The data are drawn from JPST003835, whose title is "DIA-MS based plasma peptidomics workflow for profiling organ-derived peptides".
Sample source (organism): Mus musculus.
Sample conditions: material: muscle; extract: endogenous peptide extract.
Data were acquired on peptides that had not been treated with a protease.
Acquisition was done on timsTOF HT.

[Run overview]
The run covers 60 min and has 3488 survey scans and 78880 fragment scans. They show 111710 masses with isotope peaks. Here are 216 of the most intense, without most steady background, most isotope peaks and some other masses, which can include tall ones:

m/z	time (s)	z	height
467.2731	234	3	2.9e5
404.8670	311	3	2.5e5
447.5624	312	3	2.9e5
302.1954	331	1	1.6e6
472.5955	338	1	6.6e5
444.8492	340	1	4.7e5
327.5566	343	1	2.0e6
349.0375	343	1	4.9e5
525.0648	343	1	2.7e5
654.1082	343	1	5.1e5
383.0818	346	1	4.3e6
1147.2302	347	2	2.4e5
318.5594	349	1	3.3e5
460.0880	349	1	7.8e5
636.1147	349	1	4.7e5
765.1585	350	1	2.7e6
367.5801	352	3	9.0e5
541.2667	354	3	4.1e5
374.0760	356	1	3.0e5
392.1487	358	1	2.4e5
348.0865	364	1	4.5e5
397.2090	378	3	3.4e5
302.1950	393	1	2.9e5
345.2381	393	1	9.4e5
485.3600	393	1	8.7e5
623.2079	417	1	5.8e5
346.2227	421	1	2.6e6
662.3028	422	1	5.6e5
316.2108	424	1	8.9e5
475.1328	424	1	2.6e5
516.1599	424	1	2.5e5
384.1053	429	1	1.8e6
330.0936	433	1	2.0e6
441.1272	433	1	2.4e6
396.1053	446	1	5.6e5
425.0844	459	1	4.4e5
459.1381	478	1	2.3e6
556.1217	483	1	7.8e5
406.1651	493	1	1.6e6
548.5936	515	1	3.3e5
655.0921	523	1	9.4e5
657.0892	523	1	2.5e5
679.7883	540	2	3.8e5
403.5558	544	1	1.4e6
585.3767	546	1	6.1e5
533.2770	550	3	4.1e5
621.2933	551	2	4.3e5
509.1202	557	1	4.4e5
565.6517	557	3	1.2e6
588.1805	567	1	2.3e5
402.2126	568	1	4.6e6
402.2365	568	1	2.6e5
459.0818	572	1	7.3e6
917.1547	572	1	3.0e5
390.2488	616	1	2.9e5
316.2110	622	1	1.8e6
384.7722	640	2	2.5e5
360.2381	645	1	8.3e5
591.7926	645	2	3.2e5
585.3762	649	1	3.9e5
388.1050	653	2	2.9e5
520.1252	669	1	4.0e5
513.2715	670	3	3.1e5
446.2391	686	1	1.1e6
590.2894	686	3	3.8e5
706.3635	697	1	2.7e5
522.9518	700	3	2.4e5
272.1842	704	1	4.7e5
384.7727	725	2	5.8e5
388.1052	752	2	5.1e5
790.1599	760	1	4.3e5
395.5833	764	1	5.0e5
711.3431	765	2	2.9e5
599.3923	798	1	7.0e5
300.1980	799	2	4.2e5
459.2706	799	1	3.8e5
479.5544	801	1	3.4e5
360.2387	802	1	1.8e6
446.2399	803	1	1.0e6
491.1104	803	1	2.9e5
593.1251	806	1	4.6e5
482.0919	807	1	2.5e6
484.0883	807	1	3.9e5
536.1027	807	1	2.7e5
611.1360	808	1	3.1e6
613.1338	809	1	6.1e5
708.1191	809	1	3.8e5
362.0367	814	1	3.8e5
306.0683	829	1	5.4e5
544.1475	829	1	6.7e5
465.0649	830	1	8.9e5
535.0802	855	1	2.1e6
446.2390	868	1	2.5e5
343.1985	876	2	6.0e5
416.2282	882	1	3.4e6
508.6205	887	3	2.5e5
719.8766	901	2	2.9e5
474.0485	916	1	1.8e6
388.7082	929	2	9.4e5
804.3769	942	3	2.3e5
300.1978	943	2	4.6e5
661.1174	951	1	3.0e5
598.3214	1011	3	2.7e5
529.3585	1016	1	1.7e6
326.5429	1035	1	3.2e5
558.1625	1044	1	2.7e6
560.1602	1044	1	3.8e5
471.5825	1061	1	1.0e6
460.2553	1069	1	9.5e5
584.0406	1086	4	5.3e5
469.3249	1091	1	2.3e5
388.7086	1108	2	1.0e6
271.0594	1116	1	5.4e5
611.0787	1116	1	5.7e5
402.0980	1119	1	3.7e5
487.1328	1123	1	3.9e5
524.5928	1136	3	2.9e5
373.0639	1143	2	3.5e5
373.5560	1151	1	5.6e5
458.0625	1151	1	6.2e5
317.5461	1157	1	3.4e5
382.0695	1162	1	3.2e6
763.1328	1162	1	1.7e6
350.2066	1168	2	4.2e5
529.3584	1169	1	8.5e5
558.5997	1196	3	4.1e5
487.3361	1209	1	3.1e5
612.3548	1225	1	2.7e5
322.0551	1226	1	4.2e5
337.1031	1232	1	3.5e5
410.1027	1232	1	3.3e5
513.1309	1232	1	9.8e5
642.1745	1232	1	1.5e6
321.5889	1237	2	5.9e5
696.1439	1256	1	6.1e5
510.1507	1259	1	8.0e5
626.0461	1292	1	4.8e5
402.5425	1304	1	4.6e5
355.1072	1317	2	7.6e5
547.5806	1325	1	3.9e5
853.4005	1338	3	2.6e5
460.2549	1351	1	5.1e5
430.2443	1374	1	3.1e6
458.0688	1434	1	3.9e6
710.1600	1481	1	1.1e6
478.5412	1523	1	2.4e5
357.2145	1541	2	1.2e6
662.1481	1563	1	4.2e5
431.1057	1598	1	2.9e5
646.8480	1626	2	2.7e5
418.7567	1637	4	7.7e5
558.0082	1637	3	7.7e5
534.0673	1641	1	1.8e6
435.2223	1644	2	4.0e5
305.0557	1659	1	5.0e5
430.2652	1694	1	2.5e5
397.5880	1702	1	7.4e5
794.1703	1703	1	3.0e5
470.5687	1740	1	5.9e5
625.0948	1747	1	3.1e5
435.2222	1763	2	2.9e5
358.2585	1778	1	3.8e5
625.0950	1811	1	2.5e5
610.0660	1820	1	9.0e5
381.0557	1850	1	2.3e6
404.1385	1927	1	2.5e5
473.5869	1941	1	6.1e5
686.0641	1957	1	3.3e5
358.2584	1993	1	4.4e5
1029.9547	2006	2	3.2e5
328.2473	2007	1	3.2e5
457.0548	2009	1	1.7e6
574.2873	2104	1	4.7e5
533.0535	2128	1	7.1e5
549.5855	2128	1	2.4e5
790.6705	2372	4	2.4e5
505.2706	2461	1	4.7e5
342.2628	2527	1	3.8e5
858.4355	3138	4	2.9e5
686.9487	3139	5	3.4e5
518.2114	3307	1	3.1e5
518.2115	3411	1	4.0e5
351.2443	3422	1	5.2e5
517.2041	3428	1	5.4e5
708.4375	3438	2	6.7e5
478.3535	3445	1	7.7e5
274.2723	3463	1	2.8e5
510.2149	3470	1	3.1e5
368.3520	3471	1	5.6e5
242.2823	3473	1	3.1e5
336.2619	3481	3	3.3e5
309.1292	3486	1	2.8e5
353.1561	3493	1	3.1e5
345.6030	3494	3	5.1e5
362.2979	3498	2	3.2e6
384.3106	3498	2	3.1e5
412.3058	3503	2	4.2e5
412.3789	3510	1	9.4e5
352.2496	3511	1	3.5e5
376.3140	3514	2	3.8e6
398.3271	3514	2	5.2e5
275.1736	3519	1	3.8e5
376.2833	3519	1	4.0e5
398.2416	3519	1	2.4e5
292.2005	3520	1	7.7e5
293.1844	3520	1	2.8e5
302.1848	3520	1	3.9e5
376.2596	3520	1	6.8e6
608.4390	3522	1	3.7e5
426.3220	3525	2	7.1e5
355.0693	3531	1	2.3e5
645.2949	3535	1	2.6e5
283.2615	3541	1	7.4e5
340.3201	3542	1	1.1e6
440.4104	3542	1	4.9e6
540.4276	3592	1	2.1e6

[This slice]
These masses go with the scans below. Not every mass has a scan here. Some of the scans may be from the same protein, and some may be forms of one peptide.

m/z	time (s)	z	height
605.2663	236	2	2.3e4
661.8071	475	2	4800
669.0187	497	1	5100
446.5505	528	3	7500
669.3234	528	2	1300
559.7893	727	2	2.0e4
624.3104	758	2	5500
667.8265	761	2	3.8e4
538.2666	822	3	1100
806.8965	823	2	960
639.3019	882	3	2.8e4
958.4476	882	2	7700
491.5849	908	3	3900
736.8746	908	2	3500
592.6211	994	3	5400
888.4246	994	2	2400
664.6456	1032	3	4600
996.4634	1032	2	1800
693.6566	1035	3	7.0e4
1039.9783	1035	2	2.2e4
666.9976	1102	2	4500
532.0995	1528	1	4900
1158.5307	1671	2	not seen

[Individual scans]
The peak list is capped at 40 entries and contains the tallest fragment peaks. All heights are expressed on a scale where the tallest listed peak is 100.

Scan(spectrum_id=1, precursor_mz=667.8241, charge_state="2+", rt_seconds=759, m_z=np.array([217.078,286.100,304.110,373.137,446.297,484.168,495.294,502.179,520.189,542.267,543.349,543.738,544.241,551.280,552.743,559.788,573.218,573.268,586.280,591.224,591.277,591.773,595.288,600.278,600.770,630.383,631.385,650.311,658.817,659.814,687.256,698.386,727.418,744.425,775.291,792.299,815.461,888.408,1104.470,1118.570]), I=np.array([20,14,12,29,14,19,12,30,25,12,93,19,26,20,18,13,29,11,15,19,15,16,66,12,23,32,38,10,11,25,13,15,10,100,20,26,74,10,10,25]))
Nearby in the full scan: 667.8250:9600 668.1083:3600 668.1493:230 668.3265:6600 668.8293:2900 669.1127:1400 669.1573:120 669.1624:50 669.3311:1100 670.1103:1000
Top hit: SESSEANSPKSIV, 99%
Source protein: Seminal vesicle secretory protein 6 (Svs6, Q64356)
Peaks accounted for: {"217.078": "b2", "286.100": "b3-H2O", "304.110": "b3", "373.137": "b4-H2O", "446.297": "y4", "502.179": "b5-H2O", "520.189": "b5", "543.349": "y5", "543.738": "b11-H2O²⁺", "551.280": "y11-NH3²⁺", "552.743": "b11²⁺", "559.788": "y11²⁺", "573.218": "b6-H2O", "591.224": "b6", "600.278": "b12-H2O²⁺", "600.770": "b12-NH3²⁺", "630.383": "y6", "658.817": "precursor-H2O²⁺", "687.256": "b7-H2O", "744.425": "y7", "792.299": "b8", "815.461": "y8", "1104.470": "b11", "1118.570": "y11"}

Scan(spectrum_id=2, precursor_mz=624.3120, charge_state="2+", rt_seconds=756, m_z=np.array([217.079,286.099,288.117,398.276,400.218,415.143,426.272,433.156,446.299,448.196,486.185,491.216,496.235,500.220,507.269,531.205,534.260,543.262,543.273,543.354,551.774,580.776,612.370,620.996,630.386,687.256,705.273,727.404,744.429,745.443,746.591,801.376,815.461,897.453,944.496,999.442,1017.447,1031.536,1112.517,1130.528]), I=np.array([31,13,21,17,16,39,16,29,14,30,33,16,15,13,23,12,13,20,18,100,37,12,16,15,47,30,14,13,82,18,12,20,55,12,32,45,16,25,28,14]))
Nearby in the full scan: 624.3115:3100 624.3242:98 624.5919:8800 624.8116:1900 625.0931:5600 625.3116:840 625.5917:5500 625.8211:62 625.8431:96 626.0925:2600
Compared with scan 1, the neutral mass is about 87.02 Da lighter. Shared peaks include that scan's y4, y5, y6, y7 and y8. Moved by the same mass: that scan's b3 to 217.079 (b2 here), b5 to 433.156 (b4 here), b8 to 705.273 (b7 here), b11 to 1017.447 (b10 here), y11 to 1031.536 (y10 here).
Top hit: ESSEANSPKSIV, 99%
Source protein: Seminal vesicle secretory protein 6 (Svs6, Q64356)
Peaks accounted for: {"217.079": "b2", "286.099": "b3-H2O", "288.117": "internal SEA", "400.218": "internal SPKS", "415.143": "b4-H2O", "426.272": "internal PKSI", "433.156": "b4", "446.299": "y4", "486.185": "b5-H2O", "500.220": "b10-H2O²⁺", "507.269": "y10-H2O²⁺", "543.354": "y5", "612.370": "y6-H2O", "630.386": "y6", "687.256": "b7-H2O", "705.273": "b7", "727.404": "y7-NH3", "744.429": "y7", "815.461": "y8", "944.496": "y9", "999.442": "b10-H2O", "1017.447": "b10", "1031.536": "y10", "1112.517": "b11-H2O", "1130.528": "b11"}

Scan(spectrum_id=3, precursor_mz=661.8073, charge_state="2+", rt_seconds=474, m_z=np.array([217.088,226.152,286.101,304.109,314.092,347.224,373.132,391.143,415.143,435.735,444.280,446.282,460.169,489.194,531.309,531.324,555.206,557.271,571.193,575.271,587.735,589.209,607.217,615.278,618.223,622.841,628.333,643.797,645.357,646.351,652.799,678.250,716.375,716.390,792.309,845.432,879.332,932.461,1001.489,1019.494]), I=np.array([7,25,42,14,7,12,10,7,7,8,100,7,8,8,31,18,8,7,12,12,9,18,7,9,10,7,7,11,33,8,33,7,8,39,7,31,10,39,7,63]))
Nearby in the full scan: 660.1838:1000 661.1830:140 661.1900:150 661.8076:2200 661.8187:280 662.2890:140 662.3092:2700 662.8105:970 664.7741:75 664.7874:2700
Top hit: SSESSEANSPKSI, 99%
Source protein: Seminal vesicle secretory protein 6 (Svs6, Q64356)
Peaks accounted for: {"226.152": "internal PK", "286.101": "b3-H2O", "304.109": "b3", "347.224": "y3", "373.132": "b4-H2O", "391.143": "b4", "444.280": "y4", "460.169": "b5-H2O", "531.309": "y5", "587.735": "b12-NH3²⁺", "589.209": "b6-H2O", "607.217": "b6", "628.333": "y6-NH3", "645.357": "y6", "652.799": "precursor-H2O²⁺", "678.250": "b7", "716.390": "y7", "845.432": "y8", "879.332": "b9", "932.461": "y9", "1001.489": "y10-H2O", "1019.494": "y10"}

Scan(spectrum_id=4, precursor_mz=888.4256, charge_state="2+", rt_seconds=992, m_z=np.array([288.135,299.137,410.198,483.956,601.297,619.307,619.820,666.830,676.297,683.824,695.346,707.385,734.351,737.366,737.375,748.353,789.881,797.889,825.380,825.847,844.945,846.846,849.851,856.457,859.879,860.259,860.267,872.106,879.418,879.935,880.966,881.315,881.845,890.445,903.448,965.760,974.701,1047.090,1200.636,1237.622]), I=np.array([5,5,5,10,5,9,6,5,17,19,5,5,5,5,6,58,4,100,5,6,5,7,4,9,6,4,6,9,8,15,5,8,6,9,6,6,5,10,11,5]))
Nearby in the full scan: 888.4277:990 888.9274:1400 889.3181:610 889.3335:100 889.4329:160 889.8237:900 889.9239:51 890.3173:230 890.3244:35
Top hit: SSEANSPKSIVHEEVY, 90%
Source protein: Seminal vesicle secretory protein 6 (Svs6, Q64356)
Peaks accounted for: {"299.137": "internal NSP", "410.198": "y3", "619.307": "b12²⁺", "676.297": "y5", "683.824": "b13²⁺", "748.353": "b14²⁺", "797.889": "b15²⁺", "879.418": "precursor-H2O²⁺", "1200.636": "y10", "1237.622": "b12"}

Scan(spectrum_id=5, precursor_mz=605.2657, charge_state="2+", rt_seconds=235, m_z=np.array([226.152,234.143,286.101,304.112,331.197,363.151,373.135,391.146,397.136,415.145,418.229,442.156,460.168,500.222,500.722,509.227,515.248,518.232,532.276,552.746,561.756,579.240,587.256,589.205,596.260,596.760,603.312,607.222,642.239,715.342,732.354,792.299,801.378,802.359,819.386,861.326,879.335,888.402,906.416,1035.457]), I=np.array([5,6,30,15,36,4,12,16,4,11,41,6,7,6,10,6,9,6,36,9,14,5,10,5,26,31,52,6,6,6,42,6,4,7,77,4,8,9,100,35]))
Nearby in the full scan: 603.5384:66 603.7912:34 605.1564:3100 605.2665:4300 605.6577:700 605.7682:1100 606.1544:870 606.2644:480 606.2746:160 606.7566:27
Relative to scan 3, this peptide measures about 113.08 Da lighter. Recurring here: scan 3's b3, b4, b6 and b9. Moved by the same mass: that scan's y3 to 234.143 (y2 here), y4 to 331.197 (y3 here), y5 to 418.229 (y4 here), y6 to 532.276 (y5 here), y7 to 603.312 (y6 here).
Top hit: SSESSEANSPKS, 99%
Source protein: Seminal vesicle secretory protein 6 (Svs6, Q64356)
Peaks accounted for: {"234.143": "y2", "286.101": "b3-H2O", "304.112": "b3", "331.197": "y3", "363.151": "a4", "373.135": "b4-H2O", "391.146": "b4", "418.229": "y4", "460.168": "b5-H2O", "509.227": "y10-H2O²⁺", "515.248": "y5-NH3", "518.232": "y10²⁺", "532.276": "y5", "552.746": "b11²⁺", "561.756": "y11²⁺", "589.205": "b6-H2O", "596.260": "precursor-H2O²⁺", "596.760": "precursor-NH3²⁺", "603.312": "y6", "607.222": "b6", "732.354": "y7", "792.299": "b8", "801.378": "y8-H2O", "802.359": "y8-NH3", "819.386": "y8", "861.326": "b9-H2O", "879.335": "b9", "888.402": "y9-H2O", "906.416": "y9", "1035.457": "y10"}

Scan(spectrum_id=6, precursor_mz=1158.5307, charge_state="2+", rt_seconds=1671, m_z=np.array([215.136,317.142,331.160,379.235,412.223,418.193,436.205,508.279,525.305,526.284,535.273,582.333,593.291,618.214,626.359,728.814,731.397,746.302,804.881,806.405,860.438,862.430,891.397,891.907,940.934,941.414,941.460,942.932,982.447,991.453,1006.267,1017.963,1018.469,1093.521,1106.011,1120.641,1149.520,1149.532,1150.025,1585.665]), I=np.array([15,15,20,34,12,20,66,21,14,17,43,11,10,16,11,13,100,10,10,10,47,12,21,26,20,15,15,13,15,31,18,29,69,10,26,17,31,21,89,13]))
Top hit: [+42.0106]-MEGEEKPAQEADVEPVVTAGTS, 85%
Source protein: TraB domain-containing protein (Trabd, Q99JY4)
Peaks accounted for: {"317.142": "y4-H2O", "331.160": "internal TAGT", "418.193": "y5-H2O", "436.205": "y5", "525.305": "internal PVVTAG", "535.273": "y6", "618.214": "b5", "728.814": "b13²⁺", "731.397": "y8", "746.302": "b6", "860.438": "y9", "891.397": "b16²⁺", "940.934": "b17²⁺", "982.447": "b18-H2O²⁺", "991.453": "b18²⁺", "1017.963": "b19-H2O²⁺", "1018.469": "b19-NH3²⁺", "1106.011": "b21²⁺", "1149.520": "precursor-H2O²⁺", "1150.025": "precursor-NH3²⁺", "1585.665": "b14"}

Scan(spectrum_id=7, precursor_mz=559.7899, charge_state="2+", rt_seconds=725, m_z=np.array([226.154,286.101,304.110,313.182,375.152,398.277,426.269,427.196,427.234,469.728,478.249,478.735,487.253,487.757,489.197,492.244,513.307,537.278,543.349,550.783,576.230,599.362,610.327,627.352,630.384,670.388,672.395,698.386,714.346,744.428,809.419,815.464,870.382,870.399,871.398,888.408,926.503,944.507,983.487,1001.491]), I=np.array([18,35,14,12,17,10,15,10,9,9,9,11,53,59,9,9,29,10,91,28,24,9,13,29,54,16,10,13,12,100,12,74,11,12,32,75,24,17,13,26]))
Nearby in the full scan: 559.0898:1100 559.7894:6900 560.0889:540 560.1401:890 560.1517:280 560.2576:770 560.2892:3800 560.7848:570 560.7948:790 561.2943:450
Compared with scan 2, this peptide measures about 129.04 Da lighter. Shared peaks include that scan's y5, y6, y7, y8 and y9. Shifted by that mass: that scan's b7 to 576.230 (b6 here), b10 to 888.408 (b9 here), b11 to 1001.491 (b10 here).
Top hit: SSEANSPKSIV, 99%
Source protein: Seminal vesicle secretory protein 6 (Svs6, Q64356)
Peaks accounted for: {"226.154": "internal PK", "286.101": "b3-H2O", "375.152": "b4", "427.234": "internal NSPK", "489.197": "b5", "492.244": "b10-H2O²⁺", "543.349": "y5", "550.783": "precursor-H2O²⁺", "576.230": "b6", "630.384": "y6", "744.428": "y7", "815.464": "y8", "870.399": "b9-H2O", "888.408": "b9", "926.503": "y9-H2O", "944.507": "y9", "983.487": "b10-H2O", "1001.491": "b10"}

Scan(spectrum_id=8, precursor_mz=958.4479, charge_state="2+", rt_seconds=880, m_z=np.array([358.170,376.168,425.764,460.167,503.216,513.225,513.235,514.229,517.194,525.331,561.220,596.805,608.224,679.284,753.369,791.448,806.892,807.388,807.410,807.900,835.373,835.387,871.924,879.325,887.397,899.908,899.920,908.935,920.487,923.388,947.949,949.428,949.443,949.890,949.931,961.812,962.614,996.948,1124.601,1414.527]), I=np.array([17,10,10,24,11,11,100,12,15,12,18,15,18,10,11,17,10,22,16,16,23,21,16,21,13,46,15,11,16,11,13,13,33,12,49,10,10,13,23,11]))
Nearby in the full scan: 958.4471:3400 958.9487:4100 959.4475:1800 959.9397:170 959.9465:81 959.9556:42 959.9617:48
Top hit: SSESSEANSPKSIVHEEV, 90%
Source protein: Seminal vesicle secretory protein 6 (Svs6, Q64356)
Peaks accounted for: {"376.168": "y3", "460.167": "b5-H2O", "513.235": "y4", "806.892": "y15²⁺", "835.387": "b16²⁺", "879.325": "b9", "899.908": "b17²⁺", "949.443": "precursor-H2O²⁺", "949.931": "precursor-NH3²⁺", "1124.601": "y10"}

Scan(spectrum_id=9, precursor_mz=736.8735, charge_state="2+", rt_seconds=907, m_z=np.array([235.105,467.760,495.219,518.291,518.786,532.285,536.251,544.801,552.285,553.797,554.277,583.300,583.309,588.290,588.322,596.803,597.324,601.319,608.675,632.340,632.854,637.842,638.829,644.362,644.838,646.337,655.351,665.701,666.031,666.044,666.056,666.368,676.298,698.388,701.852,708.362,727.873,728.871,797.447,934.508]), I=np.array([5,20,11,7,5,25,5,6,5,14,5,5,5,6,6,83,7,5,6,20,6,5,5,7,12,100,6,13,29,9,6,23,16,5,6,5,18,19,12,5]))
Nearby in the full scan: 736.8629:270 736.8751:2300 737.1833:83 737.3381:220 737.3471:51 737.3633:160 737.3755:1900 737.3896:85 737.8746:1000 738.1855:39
Compared with scan 4, the neutral mass is about 303.10 Da lighter. The peaks in common include that scan's y5. Moved by the same mass, divided by the ion's charge: that scan's b12 to 934.508 (b9 here), b12²⁺ to 467.760 (b9²⁺ here), b13²⁺ to 532.285 (b10²⁺ here), b14²⁺ to 596.803 (b11²⁺ here), b15²⁺ to 646.337 (b12²⁺ here).
Top hit: ANSPKSIVHEEVY, 99%
Source protein: Seminal vesicle secretory protein 6 (Svs6, Q64356)
Peaks accounted for: {"467.760": "b9²⁺", "495.219": "internal VHEE", "532.285": "b10²⁺", "552.285": "y9²⁺", "588.290": "b11-NH3²⁺", "596.803": "b11²⁺", "646.337": "b12²⁺", "676.298": "y5", "698.388": "b7", "727.873": "precursor-H2O²⁺", "797.447": "b8", "934.508": "b9"}

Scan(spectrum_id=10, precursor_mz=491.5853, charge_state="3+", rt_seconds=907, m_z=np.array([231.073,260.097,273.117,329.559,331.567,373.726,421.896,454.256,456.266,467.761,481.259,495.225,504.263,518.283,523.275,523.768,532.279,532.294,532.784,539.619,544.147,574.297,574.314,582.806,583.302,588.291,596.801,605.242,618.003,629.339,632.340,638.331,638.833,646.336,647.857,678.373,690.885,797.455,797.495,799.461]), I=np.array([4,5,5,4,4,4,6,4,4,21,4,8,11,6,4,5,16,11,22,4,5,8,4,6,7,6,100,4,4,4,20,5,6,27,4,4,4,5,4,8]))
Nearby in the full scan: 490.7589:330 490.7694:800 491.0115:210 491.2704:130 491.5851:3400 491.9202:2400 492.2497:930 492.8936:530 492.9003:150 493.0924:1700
The same neutral mass as scan 9, in a different charge state and at about the same time. Shared peaks include that scan's b8, b9²⁺, b10²⁺, b11²⁺ and b12²⁺.
Top hit: ANSPKSIVHEEVY, 99%
Source protein: Seminal vesicle secretory protein 6 (Svs6, Q64356)
Peaks accounted for: {"273.117": "b3", "467.761": "b9²⁺", "523.275": "b10-H2O²⁺", "523.768": "b10-NH3²⁺", "532.279": "b10²⁺", "588.291": "b11-NH3²⁺", "596.801": "b11²⁺", "646.336": "b12²⁺", "797.455": "b8"}

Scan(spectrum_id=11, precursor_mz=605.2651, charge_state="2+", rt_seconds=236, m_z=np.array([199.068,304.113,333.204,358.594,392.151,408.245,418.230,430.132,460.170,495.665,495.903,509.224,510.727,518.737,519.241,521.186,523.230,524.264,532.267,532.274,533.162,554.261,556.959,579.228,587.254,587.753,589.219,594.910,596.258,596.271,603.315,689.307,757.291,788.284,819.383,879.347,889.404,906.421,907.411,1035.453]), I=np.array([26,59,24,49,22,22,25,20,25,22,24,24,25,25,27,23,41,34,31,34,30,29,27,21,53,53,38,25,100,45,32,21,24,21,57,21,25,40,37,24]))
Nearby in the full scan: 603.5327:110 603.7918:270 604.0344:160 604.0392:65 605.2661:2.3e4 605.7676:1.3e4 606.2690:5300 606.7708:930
Same precursor as scan 5 and at about the same time. The peaks in common include scan 5's b3, b9, y4, y5, y6, y8, y9 and y10.
Top hit: SSESSEANSPKS, 99%
Source protein: Seminal vesicle secretory protein 6 (Svs6, Q64356)
Peaks accounted for: {"304.113": "b3", "418.230": "y4", "460.170": "b5-H2O", "509.224": "y10-H2O²⁺", "532.274": "y5", "589.219": "b6-H2O", "596.258": "precursor-H2O²⁺", "603.315": "y6", "819.383": "y8", "879.347": "b9", "889.404": "y9-NH3", "906.421": "y9", "1035.453": "y10"}

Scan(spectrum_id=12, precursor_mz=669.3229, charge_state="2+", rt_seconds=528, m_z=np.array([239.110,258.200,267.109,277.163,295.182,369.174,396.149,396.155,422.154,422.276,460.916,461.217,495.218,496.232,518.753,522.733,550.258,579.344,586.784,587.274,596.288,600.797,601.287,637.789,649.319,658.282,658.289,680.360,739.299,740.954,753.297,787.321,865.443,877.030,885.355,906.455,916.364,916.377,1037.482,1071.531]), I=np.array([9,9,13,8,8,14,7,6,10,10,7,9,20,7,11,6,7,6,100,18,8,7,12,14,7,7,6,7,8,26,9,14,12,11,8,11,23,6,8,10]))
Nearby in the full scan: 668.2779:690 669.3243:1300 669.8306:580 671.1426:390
Top hit: HEEVYEEKKF, 99%
Source protein: Seminal vesicle secretory protein 6 (Svs6, Q64356)
Peaks accounted for: {"239.110": "a2", "267.109": "b2", "396.149": "b3", "422.154": "internal YEE", "422.276": "y3", "495.218": "b4", "522.733": "b8²⁺", "586.784": "b9²⁺", "600.797": "y9²⁺", "658.282": "b5", "680.360": "y5", "787.321": "b6", "916.364": "b7", "1071.531": "y8"}

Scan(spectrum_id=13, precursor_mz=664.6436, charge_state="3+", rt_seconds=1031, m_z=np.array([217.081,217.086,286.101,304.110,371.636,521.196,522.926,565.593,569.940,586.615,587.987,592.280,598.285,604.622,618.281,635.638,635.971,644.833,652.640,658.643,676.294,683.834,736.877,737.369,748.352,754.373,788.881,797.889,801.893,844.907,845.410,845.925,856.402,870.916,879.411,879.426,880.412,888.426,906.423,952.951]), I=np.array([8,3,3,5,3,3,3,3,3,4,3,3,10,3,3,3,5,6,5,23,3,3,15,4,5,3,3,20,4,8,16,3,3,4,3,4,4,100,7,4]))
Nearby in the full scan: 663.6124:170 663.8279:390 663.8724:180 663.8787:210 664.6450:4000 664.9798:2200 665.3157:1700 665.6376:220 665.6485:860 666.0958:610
Compared with scan 1, the neutral mass is about 657.28 Da heavier. Recurring here: scan 1's b2 and b3. Shifted by that mass, divided by the ion's charge: scan 1's y11²⁺ to 888.426 (y16²⁺ here).
Top hit: SESSEANSPKSIVHEEVY, 90%
Source protein: Seminal vesicle secretory protein 6 (Svs6, Q64356)
Peaks accounted for: {"217.081": "b2", "286.101": "b3-H2O", "304.110": "b3", "635.638": "y17³⁺", "635.971": "y17³⁺ isotope", "658.643": "precursor-H2O³⁺", "676.294": "y5", "736.877": "y13²⁺", "844.907": "y15²⁺", "845.410": "y15²⁺ isotope", "856.402": "b16²⁺", "879.426": "y16-H2O²⁺", "888.426": "y16²⁺", "952.951": "y17²⁺"}

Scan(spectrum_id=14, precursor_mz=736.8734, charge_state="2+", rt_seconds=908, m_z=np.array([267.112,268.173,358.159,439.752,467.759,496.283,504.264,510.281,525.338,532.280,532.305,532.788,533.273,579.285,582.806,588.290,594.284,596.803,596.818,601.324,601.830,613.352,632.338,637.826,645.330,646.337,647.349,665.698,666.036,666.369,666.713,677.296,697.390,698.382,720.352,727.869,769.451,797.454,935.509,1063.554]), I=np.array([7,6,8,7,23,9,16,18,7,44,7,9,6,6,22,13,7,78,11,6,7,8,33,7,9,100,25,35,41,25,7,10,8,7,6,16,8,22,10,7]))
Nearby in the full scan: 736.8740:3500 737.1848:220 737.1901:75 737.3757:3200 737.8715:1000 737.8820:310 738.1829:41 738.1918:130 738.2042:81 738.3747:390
Same precursor as scan 9 and at about the same time. Shared peaks include that scan's b7, b8, b9²⁺, b10²⁺, b11²⁺ and b12²⁺.
Top hit: ANSPKSIVHEEVY, 99%
Source protein: Seminal vesicle secretory protein 6 (Svs6, Q64356)
Peaks accounted for: {"358.159": "internal EEV", "467.759": "b9²⁺", "525.338": "internal PKSIV", "532.280": "b10²⁺", "588.290": "b11-NH3²⁺", "596.803": "b11²⁺", "637.826": "b12-NH3²⁺", "646.337": "b12²⁺", "698.382": "b7", "727.869": "precursor-H2O²⁺", "797.454": "b8", "1063.554": "b10"}

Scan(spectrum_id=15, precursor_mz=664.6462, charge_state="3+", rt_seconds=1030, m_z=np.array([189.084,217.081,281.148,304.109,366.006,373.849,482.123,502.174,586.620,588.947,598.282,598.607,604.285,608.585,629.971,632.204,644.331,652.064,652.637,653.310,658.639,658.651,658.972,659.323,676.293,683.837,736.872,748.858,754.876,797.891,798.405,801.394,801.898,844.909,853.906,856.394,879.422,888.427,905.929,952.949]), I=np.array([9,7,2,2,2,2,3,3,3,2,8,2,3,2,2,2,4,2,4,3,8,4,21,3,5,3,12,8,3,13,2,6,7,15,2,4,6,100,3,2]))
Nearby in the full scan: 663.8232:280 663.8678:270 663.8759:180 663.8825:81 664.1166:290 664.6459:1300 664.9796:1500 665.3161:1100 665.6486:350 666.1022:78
Same precursor as scan 13 and at about the same time. Shared peaks include scan 13's b2, b3, b16²⁺, y5, y13²⁺, y15²⁺, y16²⁺ and y17²⁺.
Top hit: SESSEANSPKSIVHEEVY, 99%
Source protein: Seminal vesicle secretory protein 6 (Svs6, Q64356)
Peaks accounted for: {"189.084": "a2", "217.081": "b2", "281.148": "y2", "304.109": "b3", "502.174": "b5-H2O", "644.331": "y11²⁺", "658.639": "precursor-H2O³⁺", "658.972": "precursor-NH3³⁺", "676.293": "y5", "736.872": "y13²⁺", "801.394": "y14²⁺", "801.898": "y14²⁺ isotope", "844.909": "y15²⁺", "856.394": "b16²⁺", "879.422": "y16-H2O²⁺", "888.427": "y16²⁺", "905.929": "b17²⁺", "952.949": "y17²⁺"}

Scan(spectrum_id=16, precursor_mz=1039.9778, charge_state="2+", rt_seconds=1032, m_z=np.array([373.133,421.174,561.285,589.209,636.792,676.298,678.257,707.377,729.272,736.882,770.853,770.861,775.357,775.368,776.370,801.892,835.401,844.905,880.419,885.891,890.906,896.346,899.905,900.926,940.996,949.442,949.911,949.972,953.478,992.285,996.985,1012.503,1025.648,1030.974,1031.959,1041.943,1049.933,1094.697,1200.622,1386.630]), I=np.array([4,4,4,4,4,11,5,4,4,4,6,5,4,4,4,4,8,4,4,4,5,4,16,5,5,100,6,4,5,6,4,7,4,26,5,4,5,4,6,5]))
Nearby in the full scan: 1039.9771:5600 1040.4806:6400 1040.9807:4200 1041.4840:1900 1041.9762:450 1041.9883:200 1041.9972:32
Against scan 15, this peptide measures about 87.02 Da heavier. The peaks in common include scan 15's y5, y13²⁺ and y15²⁺. Shifted by that mass, divided by the ion's charge: that scan's b16²⁺ to 899.905 (b17²⁺ here), b17²⁺ to 949.442 (b18²⁺ here).
Top hit: SSESSEANSPKSIVHEEVY, 99%
Source protein: Seminal vesicle secretory protein 6 (Svs6, Q64356)
Peaks accounted for: {"373.133": "b4-H2O", "589.209": "b6-H2O", "676.298": "y5", "678.257": "b7", "736.882": "y13²⁺", "770.861": "b15²⁺", "775.357": "y6", "835.401": "b16²⁺", "844.905": "y15²⁺", "890.906": "b17-H2O²⁺", "899.905": "b17²⁺", "949.442": "b18²⁺", "1030.974": "precursor-H2O²⁺", "1200.622": "y10", "1386.630": "b14-NH3"}

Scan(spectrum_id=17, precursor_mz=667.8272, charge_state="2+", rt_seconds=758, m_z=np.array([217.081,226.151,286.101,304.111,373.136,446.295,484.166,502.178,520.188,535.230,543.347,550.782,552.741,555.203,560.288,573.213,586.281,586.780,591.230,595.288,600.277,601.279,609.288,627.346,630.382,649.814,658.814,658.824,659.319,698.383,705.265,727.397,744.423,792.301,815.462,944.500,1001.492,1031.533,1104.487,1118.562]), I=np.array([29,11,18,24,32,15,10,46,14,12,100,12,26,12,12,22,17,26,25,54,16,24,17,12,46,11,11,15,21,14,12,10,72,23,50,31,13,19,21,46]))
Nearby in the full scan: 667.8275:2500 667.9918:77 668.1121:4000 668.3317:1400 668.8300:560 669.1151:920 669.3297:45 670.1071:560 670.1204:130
The same precursor as scan 1 and at about the same time. Shared peaks include scan 1's b11, b11²⁺, y4, y5, y6, y7, y8 and y11.
Top hit: SESSEANSPKSIV, 99%
Source protein: Seminal vesicle secretory protein 6 (Svs6, Q64356)
Peaks accounted for: {"217.081": "b2", "286.101": "b3-H2O", "304.111": "b3", "373.136": "b4-H2O", "446.295": "y4", "502.178": "b5-H2O", "520.188": "b5", "543.347": "y5", "550.782": "y11-H2O²⁺", "552.741": "b11²⁺", "573.213": "b6-H2O", "591.230": "b6", "600.277": "b12-H2O²⁺", "609.288": "b12²⁺", "630.382": "y6", "658.824": "precursor-H2O²⁺", "705.265": "b7", "727.397": "y7-NH3", "744.423": "y7", "792.301": "b8", "815.462": "y8", "944.500": "y9", "1031.533": "y10", "1104.487": "b11", "1118.562": "y11"}

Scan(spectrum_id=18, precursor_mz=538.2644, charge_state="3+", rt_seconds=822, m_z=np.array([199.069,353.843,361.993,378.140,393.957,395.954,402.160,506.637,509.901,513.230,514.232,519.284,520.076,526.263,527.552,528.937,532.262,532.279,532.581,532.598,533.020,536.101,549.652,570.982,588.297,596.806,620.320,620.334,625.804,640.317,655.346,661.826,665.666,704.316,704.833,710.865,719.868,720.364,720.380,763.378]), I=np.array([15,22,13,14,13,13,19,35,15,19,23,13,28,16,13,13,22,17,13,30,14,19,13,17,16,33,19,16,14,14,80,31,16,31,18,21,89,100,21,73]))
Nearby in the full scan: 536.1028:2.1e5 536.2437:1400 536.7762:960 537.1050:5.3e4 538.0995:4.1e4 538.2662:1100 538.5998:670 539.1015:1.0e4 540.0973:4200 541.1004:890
Top hit: SSEANSPKSIVHEEV, 90%
Source protein: Seminal vesicle secretory protein 6 (Svs6, Q64356)
Peaks accounted for: {"402.160": "internal SEAN", "513.230": "y4", "519.284": "y9²⁺", "532.262": "precursor-H2O³⁺", "532.598": "precursor-NH3³⁺", "655.346": "y12²⁺", "710.865": "y13-H2O²⁺", "719.868": "y13²⁺", "720.364": "y13²⁺ isotope", "763.378": "y14²⁺"}

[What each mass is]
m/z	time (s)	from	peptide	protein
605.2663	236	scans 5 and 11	SSESSEANSPKS	Svs6
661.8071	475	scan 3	SSESSEANSPKSI	Svs6
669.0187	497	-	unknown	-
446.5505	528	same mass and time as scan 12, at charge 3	HEEVYEEKKF	Svs6
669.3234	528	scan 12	HEEVYEEKKF	Svs6
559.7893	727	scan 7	SSEANSPKSIV	Svs6
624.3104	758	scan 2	ESSEANSPKSIV	Svs6
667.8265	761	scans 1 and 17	SESSEANSPKSIV	Svs6
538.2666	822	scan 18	SSEANSPKSIVHEEV	Svs6
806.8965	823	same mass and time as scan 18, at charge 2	SSEANSPKSIVHEEV	Svs6
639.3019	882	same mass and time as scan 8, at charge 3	SSESSEANSPKSIVHEEV	Svs6
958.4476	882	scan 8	SSESSEANSPKSIVHEEV	Svs6
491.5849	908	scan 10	ANSPKSIVHEEVY	Svs6
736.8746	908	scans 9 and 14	ANSPKSIVHEEVY	Svs6
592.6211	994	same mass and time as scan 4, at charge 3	SSEANSPKSIVHEEVY	Svs6
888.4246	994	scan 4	SSEANSPKSIVHEEVY	Svs6
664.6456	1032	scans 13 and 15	SESSEANSPKSIVHEEVY	Svs6
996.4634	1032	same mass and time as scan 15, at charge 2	SESSEANSPKSIVHEEVY	Svs6
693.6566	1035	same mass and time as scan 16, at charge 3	SSESSEANSPKSIVHEEVY	Svs6
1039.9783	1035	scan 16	SSESSEANSPKSIVHEEVY	Svs6
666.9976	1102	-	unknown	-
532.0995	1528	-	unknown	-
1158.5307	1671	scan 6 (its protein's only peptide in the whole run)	[+42.0106]-MEGEEKPAQEADVEPVVTAGTS	Trabd (rests on one peptide)

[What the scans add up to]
- Scans 1, 2, 3, 4, 5, 7, 8, 9, 10, 11, 12, 13, 14, 15, 16, 17 and 18: 12 peptides of Seminal vesicle secretory protein 6 (Svs6, Q64356). These scans cover residues 36-59 of its 99 residues.